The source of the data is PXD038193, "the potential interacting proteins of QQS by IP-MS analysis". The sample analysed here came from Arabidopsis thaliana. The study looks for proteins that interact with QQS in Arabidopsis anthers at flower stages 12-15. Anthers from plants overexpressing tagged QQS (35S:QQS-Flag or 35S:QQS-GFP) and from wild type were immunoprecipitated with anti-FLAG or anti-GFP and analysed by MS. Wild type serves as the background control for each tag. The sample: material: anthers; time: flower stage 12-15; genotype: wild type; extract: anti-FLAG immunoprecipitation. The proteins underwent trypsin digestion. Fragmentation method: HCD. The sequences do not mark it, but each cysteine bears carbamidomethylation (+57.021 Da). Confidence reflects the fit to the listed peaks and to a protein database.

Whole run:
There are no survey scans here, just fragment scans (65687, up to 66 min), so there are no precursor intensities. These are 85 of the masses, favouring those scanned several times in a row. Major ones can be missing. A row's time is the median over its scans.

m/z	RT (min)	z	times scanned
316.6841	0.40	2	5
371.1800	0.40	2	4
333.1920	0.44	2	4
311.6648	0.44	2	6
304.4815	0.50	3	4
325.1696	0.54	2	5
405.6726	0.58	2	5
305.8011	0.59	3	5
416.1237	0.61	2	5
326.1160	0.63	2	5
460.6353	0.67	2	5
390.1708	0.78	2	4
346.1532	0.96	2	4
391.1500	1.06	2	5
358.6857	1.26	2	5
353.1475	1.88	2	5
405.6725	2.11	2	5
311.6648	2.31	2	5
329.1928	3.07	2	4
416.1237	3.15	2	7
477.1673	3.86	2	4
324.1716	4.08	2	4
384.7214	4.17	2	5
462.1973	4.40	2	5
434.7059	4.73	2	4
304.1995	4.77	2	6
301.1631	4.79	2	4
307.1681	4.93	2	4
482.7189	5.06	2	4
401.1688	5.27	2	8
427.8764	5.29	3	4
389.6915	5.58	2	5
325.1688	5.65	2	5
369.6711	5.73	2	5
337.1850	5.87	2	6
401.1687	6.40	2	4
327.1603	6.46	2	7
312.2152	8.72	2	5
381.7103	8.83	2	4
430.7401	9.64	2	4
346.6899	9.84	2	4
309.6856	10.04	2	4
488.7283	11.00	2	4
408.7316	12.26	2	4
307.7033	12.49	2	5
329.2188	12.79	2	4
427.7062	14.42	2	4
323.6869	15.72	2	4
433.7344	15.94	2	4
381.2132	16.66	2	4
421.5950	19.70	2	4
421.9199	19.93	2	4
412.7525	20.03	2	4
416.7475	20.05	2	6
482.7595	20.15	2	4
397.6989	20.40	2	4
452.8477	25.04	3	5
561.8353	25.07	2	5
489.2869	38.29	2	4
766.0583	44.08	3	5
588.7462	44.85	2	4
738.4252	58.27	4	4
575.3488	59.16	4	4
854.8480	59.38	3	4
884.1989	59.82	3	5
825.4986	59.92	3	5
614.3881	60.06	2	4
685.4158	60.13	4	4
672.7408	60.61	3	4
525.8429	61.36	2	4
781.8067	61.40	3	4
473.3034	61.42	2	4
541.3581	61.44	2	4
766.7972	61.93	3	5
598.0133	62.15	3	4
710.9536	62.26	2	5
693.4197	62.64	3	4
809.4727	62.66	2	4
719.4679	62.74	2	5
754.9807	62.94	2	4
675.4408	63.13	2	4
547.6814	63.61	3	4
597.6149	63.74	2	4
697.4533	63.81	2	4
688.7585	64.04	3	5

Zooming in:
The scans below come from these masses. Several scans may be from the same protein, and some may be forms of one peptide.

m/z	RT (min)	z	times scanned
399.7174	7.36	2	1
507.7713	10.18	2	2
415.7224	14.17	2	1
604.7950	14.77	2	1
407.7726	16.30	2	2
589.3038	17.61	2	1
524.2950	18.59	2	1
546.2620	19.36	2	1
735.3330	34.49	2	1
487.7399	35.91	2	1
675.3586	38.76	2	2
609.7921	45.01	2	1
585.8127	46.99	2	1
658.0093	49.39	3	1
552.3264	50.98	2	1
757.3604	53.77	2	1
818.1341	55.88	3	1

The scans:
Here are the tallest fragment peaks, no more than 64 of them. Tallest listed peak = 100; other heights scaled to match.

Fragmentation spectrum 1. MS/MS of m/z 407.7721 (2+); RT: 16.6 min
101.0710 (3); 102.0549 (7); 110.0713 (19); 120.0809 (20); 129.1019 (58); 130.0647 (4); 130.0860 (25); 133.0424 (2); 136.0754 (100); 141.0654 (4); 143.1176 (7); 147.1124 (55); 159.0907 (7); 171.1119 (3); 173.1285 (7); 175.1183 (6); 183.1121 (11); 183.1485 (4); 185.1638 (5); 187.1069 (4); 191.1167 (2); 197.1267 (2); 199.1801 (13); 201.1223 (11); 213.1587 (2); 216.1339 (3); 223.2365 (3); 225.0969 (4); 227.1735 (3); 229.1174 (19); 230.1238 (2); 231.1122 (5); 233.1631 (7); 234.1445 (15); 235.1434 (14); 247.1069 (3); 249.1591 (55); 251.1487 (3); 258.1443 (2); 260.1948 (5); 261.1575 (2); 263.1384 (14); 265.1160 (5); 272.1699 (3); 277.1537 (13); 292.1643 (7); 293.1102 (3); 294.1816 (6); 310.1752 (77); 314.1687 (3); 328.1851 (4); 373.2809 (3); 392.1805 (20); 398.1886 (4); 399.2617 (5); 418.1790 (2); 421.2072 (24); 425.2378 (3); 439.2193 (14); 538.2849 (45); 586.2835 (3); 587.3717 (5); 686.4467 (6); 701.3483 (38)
Labelled peaks: y1 +K at 147.1124 | y2 +L at 260.1948 | y3 +I at 373.2809 | y5 +VD at 587.3717 | y6 +V at 686.4467 | y1-H2O at 129.1019 | y1-NH3 at 130.0860 | b4-NH3 at 425.2378 | parent-NH3++ at 399.2617
Plausible peptides:
1) KVVDILK: 90%
Protein: Monothiol glutaredoxin-S17 (GRXS17, Q9ZPH2)

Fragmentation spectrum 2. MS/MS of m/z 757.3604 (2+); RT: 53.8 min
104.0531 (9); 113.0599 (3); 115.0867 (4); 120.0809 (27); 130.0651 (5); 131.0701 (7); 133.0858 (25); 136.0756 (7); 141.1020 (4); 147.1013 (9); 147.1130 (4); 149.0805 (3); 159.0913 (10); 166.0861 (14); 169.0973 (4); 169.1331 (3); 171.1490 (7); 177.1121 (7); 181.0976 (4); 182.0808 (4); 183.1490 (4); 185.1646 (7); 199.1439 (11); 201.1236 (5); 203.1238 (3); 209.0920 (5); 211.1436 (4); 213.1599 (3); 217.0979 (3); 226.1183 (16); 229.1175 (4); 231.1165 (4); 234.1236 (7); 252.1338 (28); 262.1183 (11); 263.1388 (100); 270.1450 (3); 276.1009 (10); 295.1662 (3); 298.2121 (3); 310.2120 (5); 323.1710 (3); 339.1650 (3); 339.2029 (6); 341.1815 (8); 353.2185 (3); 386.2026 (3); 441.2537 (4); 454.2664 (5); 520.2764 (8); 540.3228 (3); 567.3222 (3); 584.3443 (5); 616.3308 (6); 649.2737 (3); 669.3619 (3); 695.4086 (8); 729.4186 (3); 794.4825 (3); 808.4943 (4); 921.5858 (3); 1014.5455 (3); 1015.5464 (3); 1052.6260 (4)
Labelled peaks: y1 +Y at 182.0808 | y2 +L at 295.1662 | y4 +PQ at 520.2764 | b2 +NF at 262.1183 | b5 +SNW at 649.2737 | a2 at 234.1236 | imm F at 120.0809 | imm Y at 136.0756 | imm W at 159.0913
Plausible peptides:
1) NFSNWPTFPQLY: 50%
2) other: 50%
Protein: Monothiol glutaredoxin-S17 (GRXS17, Q9ZPH2), if the peptide is right

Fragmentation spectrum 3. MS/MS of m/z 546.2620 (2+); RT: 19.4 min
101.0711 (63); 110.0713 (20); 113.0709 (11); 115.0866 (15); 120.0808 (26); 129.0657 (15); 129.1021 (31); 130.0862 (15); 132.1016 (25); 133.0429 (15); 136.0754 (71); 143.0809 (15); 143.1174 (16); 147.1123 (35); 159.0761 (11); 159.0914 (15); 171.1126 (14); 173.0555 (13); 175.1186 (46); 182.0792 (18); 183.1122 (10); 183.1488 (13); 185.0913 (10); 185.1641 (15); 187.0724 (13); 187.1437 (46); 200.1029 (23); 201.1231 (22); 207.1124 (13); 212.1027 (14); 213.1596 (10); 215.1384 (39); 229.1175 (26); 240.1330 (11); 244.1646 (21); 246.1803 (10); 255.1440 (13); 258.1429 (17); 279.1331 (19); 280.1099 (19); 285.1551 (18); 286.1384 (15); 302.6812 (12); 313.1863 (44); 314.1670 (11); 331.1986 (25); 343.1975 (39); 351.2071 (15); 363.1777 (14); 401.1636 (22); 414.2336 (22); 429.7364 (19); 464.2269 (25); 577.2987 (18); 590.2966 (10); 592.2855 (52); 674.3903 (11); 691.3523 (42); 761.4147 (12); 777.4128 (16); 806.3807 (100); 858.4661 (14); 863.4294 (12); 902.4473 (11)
Labelled peaks: y1 +R at 175.1186 | y3 +GM at 363.1777 | y4 +T at 464.2269 | y5 +Q at 592.2855 | y6 +V at 691.3523 | y7 +D at 806.3807 | b2 +DG at 173.0555 | b3 +I at 286.1384 | b4 +D at 401.1636 | a3 at 258.1429 | imm Q at 101.0711
Plausible peptides:
1) DGIDVQTGMR: 99%
Protein: External alternative NAD(P)H-ubiquinone oxidoreductase B1, mitochondrial (NDB1, Q1JPL4)

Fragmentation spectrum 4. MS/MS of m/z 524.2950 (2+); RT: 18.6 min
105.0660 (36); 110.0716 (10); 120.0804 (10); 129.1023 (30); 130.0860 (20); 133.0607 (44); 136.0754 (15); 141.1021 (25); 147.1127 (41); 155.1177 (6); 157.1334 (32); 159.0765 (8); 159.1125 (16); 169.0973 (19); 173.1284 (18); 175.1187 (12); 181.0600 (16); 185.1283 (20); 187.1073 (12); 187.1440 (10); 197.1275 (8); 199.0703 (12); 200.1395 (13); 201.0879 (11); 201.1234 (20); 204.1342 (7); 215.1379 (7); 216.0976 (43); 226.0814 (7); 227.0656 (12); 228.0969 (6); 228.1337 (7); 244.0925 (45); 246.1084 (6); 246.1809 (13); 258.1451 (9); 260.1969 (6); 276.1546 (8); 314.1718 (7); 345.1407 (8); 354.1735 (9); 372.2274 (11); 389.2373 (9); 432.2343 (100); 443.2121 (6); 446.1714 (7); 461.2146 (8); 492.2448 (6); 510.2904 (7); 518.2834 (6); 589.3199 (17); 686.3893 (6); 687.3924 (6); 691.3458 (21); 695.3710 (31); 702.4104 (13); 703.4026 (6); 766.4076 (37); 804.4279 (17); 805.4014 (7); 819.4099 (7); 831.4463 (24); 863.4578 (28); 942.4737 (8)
Labelled peaks: y1 +K at 147.1127 | y2 +L at 260.1969 | y4 +YS at 510.2904 | y6 +GQ at 695.3710 | y7 +A at 766.4076 | y8 +P at 863.4578 | y8++ at 432.2343 | b2 +IA at 185.1283 | y1-H2O at 129.1023 | y1-NH3 at 130.0860 | a2 at 157.1334 | internal-QYSL at 492.2448 | imm Y at 136.0754
Plausible peptides:
1) IAPAGQYSLK: 99%
Protein: V-type proton ATPase catalytic subunit A (VHA-A, O23654)

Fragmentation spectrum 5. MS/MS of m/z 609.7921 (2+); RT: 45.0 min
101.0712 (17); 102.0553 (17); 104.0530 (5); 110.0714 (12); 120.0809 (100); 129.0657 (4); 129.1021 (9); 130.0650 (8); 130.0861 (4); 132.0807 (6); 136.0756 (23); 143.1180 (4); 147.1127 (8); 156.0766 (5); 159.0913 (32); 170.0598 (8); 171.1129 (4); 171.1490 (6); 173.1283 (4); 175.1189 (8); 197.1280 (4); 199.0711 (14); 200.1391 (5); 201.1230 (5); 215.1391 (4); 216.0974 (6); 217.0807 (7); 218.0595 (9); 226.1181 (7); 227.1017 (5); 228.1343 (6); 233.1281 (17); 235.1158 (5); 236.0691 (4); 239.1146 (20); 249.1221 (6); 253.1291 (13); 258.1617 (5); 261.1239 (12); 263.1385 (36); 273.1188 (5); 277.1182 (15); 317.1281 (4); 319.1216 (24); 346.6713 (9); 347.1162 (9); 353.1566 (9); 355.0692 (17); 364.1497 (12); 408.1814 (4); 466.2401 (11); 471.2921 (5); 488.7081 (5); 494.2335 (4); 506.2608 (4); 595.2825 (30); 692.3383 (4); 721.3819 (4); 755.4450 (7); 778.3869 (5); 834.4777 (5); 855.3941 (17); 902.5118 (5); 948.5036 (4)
Labelled peaks: none made
Plausible peptides: unidentified

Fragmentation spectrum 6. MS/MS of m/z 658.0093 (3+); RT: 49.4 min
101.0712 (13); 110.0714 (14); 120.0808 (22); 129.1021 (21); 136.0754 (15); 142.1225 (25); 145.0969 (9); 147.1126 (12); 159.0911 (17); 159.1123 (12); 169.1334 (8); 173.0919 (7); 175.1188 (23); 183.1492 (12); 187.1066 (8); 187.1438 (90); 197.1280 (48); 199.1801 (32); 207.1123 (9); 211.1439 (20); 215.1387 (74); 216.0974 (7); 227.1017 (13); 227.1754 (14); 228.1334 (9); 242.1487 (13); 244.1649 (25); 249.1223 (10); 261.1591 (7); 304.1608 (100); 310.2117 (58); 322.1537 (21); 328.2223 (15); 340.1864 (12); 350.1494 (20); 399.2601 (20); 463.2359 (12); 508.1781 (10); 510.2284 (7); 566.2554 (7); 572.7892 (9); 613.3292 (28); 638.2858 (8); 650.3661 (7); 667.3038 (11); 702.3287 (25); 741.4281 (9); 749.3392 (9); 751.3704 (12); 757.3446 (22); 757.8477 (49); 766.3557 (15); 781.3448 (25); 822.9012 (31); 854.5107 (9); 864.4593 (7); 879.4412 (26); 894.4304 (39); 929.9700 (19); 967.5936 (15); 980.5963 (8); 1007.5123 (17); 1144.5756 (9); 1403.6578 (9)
Labelled peaks: y1 +R at 175.1188 | y2 +E at 304.1608 | y4 +FD at 566.2554 | y5 +T at 667.3038 | y6 +N at 781.3448 | y7 +L at 894.4304 | y8 +I at 1007.5123 | y9 +H at 1144.5756 | y9++ at 572.7892 | y12 +SGD at 1403.6578 | y12++ at 702.3287 | y13++ +Q at 766.3557 | y14++ +I at 822.9012 | y15++ +L at 879.4412 | y16++ +T at 929.9700 | b2 +IT at 215.1387 | b3 +L at 328.2223 | y13-NH3++ at 757.8477 | b2-H2O at 197.1280 | b3-H2O at 310.2117 | a2 at 187.1438 | internal-LI-CO at 199.1801 | internal-QS at 216.0974 | internal-LI at 227.1754 | internal-LN at 228.1334 | internal-IQ at 242.1487 | internal-TF at 249.1223 | imm Q at 101.0712 | imm H at 110.0714 | imm F at 120.0808
Plausible peptides:
1) ITLIQSGDHILNTFDER: 99%
Protein: External alternative NAD(P)H-ubiquinone oxidoreductase B1, mitochondrial (NDB1, Q1JPL4)

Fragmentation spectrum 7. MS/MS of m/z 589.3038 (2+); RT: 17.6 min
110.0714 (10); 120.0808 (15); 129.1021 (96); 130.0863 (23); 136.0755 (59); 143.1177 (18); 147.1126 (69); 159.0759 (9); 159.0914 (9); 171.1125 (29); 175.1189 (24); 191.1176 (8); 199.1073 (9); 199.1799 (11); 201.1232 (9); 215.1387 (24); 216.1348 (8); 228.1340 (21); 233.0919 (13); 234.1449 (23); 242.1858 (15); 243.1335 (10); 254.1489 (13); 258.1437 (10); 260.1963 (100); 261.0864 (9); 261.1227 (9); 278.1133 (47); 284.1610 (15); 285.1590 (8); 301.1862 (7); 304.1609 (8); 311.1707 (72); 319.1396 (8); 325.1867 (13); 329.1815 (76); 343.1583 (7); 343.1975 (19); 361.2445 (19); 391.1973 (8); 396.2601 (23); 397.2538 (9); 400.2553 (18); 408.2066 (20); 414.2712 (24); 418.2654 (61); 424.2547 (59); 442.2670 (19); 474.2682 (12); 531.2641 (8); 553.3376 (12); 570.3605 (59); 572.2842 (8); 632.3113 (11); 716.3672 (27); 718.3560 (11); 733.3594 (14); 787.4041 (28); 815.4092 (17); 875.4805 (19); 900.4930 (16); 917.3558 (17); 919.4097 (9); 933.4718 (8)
Labelled peaks: y1 +R at 175.1189 | y2 +E at 304.1609 | y4 +AV at 474.2682 | y6 +NQ at 716.3672 | y7 +A at 787.4041 | y8 +L at 900.4930 | b2 +YN at 278.1133 | b3 +L at 391.1973 | b2-NH3 at 261.0864 | imm Y at 136.0755
Plausible peptides:
1) YNLANQAVER: 99%
Protein: V-type proton ATPase catalytic subunit A (VHA-A, O23654)

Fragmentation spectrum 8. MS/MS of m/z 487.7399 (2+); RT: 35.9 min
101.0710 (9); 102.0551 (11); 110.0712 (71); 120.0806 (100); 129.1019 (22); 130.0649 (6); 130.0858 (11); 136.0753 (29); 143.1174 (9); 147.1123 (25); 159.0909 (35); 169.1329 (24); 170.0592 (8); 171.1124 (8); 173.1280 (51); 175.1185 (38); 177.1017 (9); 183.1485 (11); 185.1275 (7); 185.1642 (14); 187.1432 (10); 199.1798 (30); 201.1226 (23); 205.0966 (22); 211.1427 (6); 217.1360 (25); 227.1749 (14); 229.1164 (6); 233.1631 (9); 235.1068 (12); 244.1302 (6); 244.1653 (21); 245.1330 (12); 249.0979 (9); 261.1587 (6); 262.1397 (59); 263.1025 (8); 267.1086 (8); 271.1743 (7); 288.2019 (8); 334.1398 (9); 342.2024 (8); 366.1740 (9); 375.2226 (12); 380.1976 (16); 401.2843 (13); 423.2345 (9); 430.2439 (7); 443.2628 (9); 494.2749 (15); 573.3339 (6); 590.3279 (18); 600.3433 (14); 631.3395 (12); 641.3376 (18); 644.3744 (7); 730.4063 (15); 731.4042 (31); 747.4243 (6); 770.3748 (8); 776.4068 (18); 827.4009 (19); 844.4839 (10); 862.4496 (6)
Labelled peaks: y1 +R at 175.1185 | y3 +FT at 423.2345 | y4 +A at 494.2749 | y5 +F at 641.3376 | y6 +E at 770.3748 | y7 +G at 827.4009 | b2 +FG at 205.0966 | b3 +E at 334.1398 | a2 at 177.1017 | imm E at 102.0551 | imm F at 120.0806
Plausible peptides:
1) FGEFAFTR: 99%
Protein: Small ribosomal subunit protein uS19m (RPS19, P39697)

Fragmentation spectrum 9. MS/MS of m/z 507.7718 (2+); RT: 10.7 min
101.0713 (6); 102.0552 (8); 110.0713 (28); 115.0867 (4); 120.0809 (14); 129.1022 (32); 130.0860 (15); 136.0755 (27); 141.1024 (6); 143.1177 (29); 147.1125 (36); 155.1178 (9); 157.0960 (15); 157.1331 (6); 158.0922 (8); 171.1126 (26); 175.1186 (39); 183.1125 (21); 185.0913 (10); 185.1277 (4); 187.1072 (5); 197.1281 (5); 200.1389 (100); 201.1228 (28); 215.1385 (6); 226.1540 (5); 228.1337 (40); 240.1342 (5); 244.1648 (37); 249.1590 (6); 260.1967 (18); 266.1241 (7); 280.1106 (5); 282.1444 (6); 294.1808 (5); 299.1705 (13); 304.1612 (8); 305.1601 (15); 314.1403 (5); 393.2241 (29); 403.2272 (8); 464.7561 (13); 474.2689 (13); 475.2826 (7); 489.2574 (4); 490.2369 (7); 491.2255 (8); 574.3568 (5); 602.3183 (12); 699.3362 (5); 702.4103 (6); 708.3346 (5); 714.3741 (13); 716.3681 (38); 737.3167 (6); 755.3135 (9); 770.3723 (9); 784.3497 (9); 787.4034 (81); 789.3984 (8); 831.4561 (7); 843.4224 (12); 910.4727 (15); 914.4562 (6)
Compared with scan 7, this peptide measures about 163.06 Da lighter. The peaks in common include that scan's y1, y2, y4, y6 and y7. Shifted by that mass: scan 7's b3 to 228.1337 (b2 here).
Labelled peaks: y1 +R at 175.1186 | y2 +E at 304.1612 | y3 +V at 403.2272 | y4 +A at 474.2689 | y5 +Q at 602.3183 | y6 +N at 716.3681 | y7 +A at 787.4034 | b2 +NL at 228.1337 | b3 +A at 299.1705 | y1-NH3 at 158.0922 | y6-NH3 at 699.3362 | y7-NH3 at 770.3723 | b3-NH3 at 282.1444 | a2 at 200.1389 | imm Q at 101.0713 | imm E at 102.0552
Plausible peptides:
1) NLANQAVER: 99%
Protein: V-type proton ATPase catalytic subunit A (VHA-A, O23654)

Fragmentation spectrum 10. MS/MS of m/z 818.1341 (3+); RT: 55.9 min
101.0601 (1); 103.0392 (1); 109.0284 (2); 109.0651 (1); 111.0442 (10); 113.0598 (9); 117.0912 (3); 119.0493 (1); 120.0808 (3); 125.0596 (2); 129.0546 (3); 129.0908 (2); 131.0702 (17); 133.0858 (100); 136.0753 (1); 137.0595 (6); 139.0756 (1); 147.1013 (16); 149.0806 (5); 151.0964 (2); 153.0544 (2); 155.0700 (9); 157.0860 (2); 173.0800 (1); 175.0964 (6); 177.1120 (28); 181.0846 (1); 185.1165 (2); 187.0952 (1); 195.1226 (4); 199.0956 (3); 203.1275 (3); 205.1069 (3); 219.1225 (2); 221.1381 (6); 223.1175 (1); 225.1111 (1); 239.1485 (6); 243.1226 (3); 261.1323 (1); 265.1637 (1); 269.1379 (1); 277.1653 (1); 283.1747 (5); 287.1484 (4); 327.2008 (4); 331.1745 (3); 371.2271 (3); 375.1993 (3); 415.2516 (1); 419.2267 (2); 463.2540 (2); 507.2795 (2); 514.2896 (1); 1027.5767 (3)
Labelled peaks: none made
Plausible peptides: no peptide assigned

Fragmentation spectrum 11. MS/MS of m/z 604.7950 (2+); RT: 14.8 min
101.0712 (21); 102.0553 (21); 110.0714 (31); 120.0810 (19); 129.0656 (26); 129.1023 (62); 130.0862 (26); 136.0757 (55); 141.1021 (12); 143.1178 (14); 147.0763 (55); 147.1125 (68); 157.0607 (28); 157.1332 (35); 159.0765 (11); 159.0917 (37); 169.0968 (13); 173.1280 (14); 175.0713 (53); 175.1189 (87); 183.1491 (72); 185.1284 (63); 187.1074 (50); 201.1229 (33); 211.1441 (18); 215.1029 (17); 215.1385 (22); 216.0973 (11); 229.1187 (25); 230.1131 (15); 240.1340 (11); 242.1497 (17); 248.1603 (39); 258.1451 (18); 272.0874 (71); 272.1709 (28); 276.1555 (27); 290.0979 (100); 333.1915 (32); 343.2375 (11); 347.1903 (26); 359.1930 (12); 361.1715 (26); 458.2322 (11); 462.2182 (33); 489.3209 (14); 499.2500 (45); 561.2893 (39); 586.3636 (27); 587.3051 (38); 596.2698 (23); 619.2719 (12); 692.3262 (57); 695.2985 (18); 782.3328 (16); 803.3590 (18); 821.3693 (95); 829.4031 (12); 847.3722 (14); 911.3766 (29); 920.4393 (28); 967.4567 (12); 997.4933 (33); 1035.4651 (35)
Labelled peaks: y1 +K at 147.1125 | y6 at 695.2985 | y8 +SE at 911.3766 | b2 +LA at 185.1284 | y1-H2O at 129.1023 | y1-NH3 at 130.0862 | a2 at 157.1332 | parent-NH3++ at 596.2698 | imm Q at 101.0712 | imm E at 102.0553
Plausible peptides:
1) LALSEADSQM(ox)K: 90%
Protein: External alternative NAD(P)H-ubiquinone oxidoreductase B1, mitochondrial (NDB1, Q1JPL4)
Probable co-eluting peptide: SSDVEMVDAEK, charge 2, m/z 605.27; its peaks: b2 at 175.0713 | y2 at 276.1555 | b3 at 290.0979 | y3 at 347.1903 | y4 at 462.2182 | y5 at 561.2893 | y6 at 692.3262 | y7 at 821.3693 | y8 at 920.4393 | y9 at 1035.4651

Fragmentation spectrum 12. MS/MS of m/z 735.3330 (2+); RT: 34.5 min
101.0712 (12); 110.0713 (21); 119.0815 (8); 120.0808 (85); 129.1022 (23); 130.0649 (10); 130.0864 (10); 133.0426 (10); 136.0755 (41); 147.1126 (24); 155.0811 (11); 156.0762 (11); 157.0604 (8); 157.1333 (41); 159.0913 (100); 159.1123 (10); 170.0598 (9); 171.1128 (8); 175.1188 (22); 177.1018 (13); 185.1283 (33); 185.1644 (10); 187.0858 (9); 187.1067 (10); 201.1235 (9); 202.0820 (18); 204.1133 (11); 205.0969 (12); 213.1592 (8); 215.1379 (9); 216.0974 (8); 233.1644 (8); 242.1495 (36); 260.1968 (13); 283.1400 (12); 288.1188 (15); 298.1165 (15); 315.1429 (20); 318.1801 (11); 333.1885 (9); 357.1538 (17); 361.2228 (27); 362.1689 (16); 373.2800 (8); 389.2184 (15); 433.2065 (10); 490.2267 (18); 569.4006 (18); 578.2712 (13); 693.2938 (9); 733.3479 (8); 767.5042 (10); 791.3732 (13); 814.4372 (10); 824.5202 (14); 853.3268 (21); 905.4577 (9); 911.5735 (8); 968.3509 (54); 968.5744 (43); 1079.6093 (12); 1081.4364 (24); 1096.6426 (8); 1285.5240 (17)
Labelled peaks: y1 +R at 175.1188 | y3 +SA at 333.1885 | y5 +NM at 578.2712 | y6 +D at 693.2938 | y7 +C at 853.3268 | y8 +D at 968.3509 | y9 +I at 1081.4364 | y11 +GF at 1285.5240 | b2 +AL at 185.1283 | b3 +G at 242.1495 | b4 +F at 389.2184 | a2 at 157.1333 | a4 at 361.2228 | internal-LGF at 318.1801 | internal-GFID at 433.2065 | imm F at 120.0808 | imm C(cam) at 133.0426
Plausible peptides:
1) ALGFIDCDNMSAR: 99%
Protein: Zeta-carotene desaturase, chloroplastic/chromoplastic (ZDS1, Q38893)

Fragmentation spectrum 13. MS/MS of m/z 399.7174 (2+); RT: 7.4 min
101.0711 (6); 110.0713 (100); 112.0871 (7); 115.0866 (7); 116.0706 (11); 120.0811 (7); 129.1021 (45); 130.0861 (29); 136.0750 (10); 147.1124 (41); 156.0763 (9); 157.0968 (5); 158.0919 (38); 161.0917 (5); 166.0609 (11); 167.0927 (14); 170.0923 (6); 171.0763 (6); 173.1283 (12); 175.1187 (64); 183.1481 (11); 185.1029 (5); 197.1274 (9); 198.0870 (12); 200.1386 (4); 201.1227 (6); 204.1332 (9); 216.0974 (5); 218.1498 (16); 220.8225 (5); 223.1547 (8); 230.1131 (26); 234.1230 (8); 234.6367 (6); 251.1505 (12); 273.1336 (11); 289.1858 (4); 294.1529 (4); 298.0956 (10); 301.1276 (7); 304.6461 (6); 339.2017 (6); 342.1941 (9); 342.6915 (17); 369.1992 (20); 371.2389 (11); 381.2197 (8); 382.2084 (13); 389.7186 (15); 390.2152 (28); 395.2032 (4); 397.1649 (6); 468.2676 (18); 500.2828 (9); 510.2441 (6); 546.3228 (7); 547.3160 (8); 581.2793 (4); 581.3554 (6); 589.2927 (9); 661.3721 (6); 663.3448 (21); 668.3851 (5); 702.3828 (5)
Labelled peaks: y1 +K at 147.1124 | y2 +A at 218.1498 | y3 +A at 289.1858 | y6 +CVL at 661.3721 | b2 +HC at 298.0956 | b3 +V at 397.1649 | b4 +L at 510.2441 | b5 +A at 581.2793 | y1-H2O at 129.1021 | y1-NH3 at 130.0861 | y2-H2O at 200.1386 | y2-NH3 at 201.1227 | imm H at 110.0713
Plausible peptides:
1) HCVLAAK: 99%
Protein: Uncharacterized protein (DL4070W, F4JKZ9)

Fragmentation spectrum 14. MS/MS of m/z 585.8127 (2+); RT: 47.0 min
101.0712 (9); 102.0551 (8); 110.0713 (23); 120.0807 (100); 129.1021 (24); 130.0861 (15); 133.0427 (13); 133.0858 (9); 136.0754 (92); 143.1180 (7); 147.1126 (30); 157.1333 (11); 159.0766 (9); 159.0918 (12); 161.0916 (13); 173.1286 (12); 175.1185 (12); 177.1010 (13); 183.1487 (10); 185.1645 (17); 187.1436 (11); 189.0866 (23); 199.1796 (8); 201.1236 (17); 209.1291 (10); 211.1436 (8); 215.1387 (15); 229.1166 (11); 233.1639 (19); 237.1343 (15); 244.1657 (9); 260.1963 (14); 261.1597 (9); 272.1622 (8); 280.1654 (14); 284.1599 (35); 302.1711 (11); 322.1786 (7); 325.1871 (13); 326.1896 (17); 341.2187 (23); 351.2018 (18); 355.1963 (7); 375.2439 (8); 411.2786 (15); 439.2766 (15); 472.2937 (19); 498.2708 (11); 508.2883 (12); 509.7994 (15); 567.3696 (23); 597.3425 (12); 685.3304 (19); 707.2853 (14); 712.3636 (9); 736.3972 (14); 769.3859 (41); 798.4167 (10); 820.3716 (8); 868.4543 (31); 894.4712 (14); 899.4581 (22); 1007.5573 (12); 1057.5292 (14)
Labelled peaks: y1 +R at 175.1185 | y5 at 685.3304 | y6 +I at 798.4167 | y7 +T at 899.4581 | b2 +TG at 159.0766 | b3 +I at 272.1622 | y8-NH3++ at 498.2708 | b4-H2O at 355.1963 | a3 at 244.1657 | imm E at 102.0551 | imm F at 120.0807 | imm Y at 136.0754
Plausible peptides:
1) TGITIAEYFR: 80%
2) other: 20%
Protein: V-type proton ATPase catalytic subunit A (VHA-A, O23654), if the peptide is right

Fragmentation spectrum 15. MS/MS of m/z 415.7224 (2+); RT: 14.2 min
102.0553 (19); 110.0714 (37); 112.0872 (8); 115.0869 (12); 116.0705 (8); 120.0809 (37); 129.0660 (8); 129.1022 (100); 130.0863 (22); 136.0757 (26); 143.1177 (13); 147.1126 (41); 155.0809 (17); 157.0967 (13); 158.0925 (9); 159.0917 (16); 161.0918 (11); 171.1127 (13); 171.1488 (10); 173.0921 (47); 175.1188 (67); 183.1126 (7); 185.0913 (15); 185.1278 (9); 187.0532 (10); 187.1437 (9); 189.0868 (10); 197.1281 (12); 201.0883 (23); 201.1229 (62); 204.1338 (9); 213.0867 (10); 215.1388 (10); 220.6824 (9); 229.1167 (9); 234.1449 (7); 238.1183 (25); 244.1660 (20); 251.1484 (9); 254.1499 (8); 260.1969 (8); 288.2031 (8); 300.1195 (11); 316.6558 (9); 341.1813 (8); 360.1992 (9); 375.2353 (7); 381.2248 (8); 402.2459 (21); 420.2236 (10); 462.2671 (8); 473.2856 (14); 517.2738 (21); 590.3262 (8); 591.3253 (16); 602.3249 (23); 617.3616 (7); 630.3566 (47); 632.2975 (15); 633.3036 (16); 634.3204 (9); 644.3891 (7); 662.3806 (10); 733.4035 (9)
Labelled peaks: y1 +R at 175.1188 | y2 +L at 288.2031 | y3 +N at 402.2459 | y4 +D at 517.2738 | y5 +L at 630.3566 | b2 +AE at 201.0883 | y1-NH3 at 158.0925 | a2 at 173.0921 | imm E at 102.0553 | imm R-NH3 at 112.0872
Plausible peptides:
1) AELDNLR: 95%
Protein: Monothiol glutaredoxin-S17 (GRXS17, Q9ZPH2)

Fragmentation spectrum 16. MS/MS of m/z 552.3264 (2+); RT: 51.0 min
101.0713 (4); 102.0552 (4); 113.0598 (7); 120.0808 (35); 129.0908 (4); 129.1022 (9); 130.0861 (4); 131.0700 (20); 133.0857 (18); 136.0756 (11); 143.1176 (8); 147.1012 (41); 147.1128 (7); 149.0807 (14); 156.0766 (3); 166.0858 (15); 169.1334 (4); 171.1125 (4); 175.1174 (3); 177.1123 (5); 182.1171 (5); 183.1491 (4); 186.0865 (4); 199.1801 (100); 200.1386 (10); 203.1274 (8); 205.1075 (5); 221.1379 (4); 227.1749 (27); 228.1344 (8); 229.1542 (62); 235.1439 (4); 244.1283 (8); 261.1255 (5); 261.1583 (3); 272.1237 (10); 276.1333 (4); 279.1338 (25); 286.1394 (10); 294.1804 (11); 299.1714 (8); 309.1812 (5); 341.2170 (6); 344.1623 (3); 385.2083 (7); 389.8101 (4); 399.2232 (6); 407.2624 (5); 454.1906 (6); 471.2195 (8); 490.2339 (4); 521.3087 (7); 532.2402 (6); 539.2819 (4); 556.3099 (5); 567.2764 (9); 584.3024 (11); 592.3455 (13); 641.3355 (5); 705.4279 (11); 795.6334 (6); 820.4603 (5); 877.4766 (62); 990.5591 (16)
Labelled peaks: y1 +K at 147.1128 | y2 +F at 294.1804 | y3 +I at 407.2624 | y4 +N at 521.3087 | y5 +A at 592.3455 | y6 +I at 705.4279 | y7 +D at 820.4603 | y8 +G at 877.4766 | y9 +L at 990.5591 | b2 +IL at 227.1749 | b4 +GD at 399.2232 | y1-H2O at 129.1022 | y1-NH3 at 130.0861 | a2 at 199.1801 | internal-LG-CO at 143.1176 | internal-LG at 171.1125 | internal-AN at 186.0865 | internal-NI-CO at 200.1386 | internal-NI at 228.1344 | internal-IF at 261.1583 | internal-LGD at 286.1394 | internal-IAN at 299.1714 | imm F at 120.0808
Plausible peptides:
1) ILGDIANIFK: 99%
Protein: External alternative NAD(P)H-ubiquinone oxidoreductase B1, mitochondrial (NDB1, Q1JPL4)

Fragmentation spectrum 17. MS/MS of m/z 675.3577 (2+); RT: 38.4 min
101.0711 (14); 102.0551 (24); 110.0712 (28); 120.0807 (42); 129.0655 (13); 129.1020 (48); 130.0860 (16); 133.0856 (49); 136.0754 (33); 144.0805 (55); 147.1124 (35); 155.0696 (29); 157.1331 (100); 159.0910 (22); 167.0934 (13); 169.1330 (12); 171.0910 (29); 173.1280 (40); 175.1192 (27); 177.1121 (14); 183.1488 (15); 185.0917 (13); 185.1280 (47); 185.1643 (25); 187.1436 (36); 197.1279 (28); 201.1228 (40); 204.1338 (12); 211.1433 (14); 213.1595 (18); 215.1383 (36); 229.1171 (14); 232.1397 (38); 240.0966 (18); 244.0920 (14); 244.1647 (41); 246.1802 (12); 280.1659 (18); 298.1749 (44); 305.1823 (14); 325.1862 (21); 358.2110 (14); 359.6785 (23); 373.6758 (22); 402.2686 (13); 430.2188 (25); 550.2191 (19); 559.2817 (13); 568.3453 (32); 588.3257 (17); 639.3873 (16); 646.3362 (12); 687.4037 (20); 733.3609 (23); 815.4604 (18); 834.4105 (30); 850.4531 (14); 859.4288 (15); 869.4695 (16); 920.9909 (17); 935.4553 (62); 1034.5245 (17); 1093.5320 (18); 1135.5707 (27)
Labelled peaks: y1 +R at 175.1192 | y2 +G at 232.1397 | y6 at 733.3609 | y7 +T at 834.4105 | y8 +T at 935.4553 | y9 +V at 1034.5245 | y10 +T at 1135.5707 | b2 +IT at 215.1383 | y10-H2O++ at 559.2817 | b2-H2O at 197.1279 | b3-H2O at 298.1749 | a2 at 187.1436 | imm W at 159.0910
Plausible peptides:
1) ITTVTTSWLDGR: 99%
Protein: Peptidyl-prolyl cis-trans isomerase CYP20-1 (CYP20-1, Q9SP02) (or a close relative)

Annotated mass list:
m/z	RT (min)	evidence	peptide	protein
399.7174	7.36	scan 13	HCVLAAK	Uncharacterized protein (F4JKZ9)
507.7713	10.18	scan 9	NLANQAVER	VHA-A
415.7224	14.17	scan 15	AELDNLR	GRXS17
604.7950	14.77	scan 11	LALSEADSQM(ox)K	NDB1
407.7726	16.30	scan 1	KVVDILK	GRXS17
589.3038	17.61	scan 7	YNLANQAVER	VHA-A
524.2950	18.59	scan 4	IAPAGQYSLK	VHA-A
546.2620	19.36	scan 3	DGIDVQTGMR	NDB1
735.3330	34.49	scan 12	ALGFIDCDNMSAR	ZDS1
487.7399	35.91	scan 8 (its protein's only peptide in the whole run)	FGEFAFTR	RPS19 (rests on one peptide)
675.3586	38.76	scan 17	ITTVTTSWLDGR	CYP20-1 (or a close relative)
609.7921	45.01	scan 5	unknown	-
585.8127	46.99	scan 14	TGITIAEYFR (uncertain)	VHA-A, if the peptide is right
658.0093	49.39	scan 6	ITLIQSGDHILNTFDER	NDB1
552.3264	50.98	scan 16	ILGDIANIFK	NDB1
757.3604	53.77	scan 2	NFSNWPTFPQLY (uncertain)	GRXS17, if the peptide is right
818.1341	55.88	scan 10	unknown	-

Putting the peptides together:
- Scans 1 and 15: 2 peptides of Monothiol glutaredoxin-S17 (GRXS17, Q9ZPH2). These scans cover residues 12-18 and 184-190 of its 488 residues. Scan 2 may belong here too.
- Scans 3, 6, 11 and 16: 4 peptides of External alternative NAD(P)H-ubiquinone oxidoreductase B1, mitochondrial (NDB1, Q1JPL4). These scans cover residues 254-270, 282-291, 373-382 and 445-455 of its 571 residues.
- Scans 4, 7 and 9: 3 peptides of V-type proton ATPase catalytic subunit A (VHA-A, O23654). These scans cover residues 181-190 and 551-560 of its 623 residues. Scan 14 may belong here too.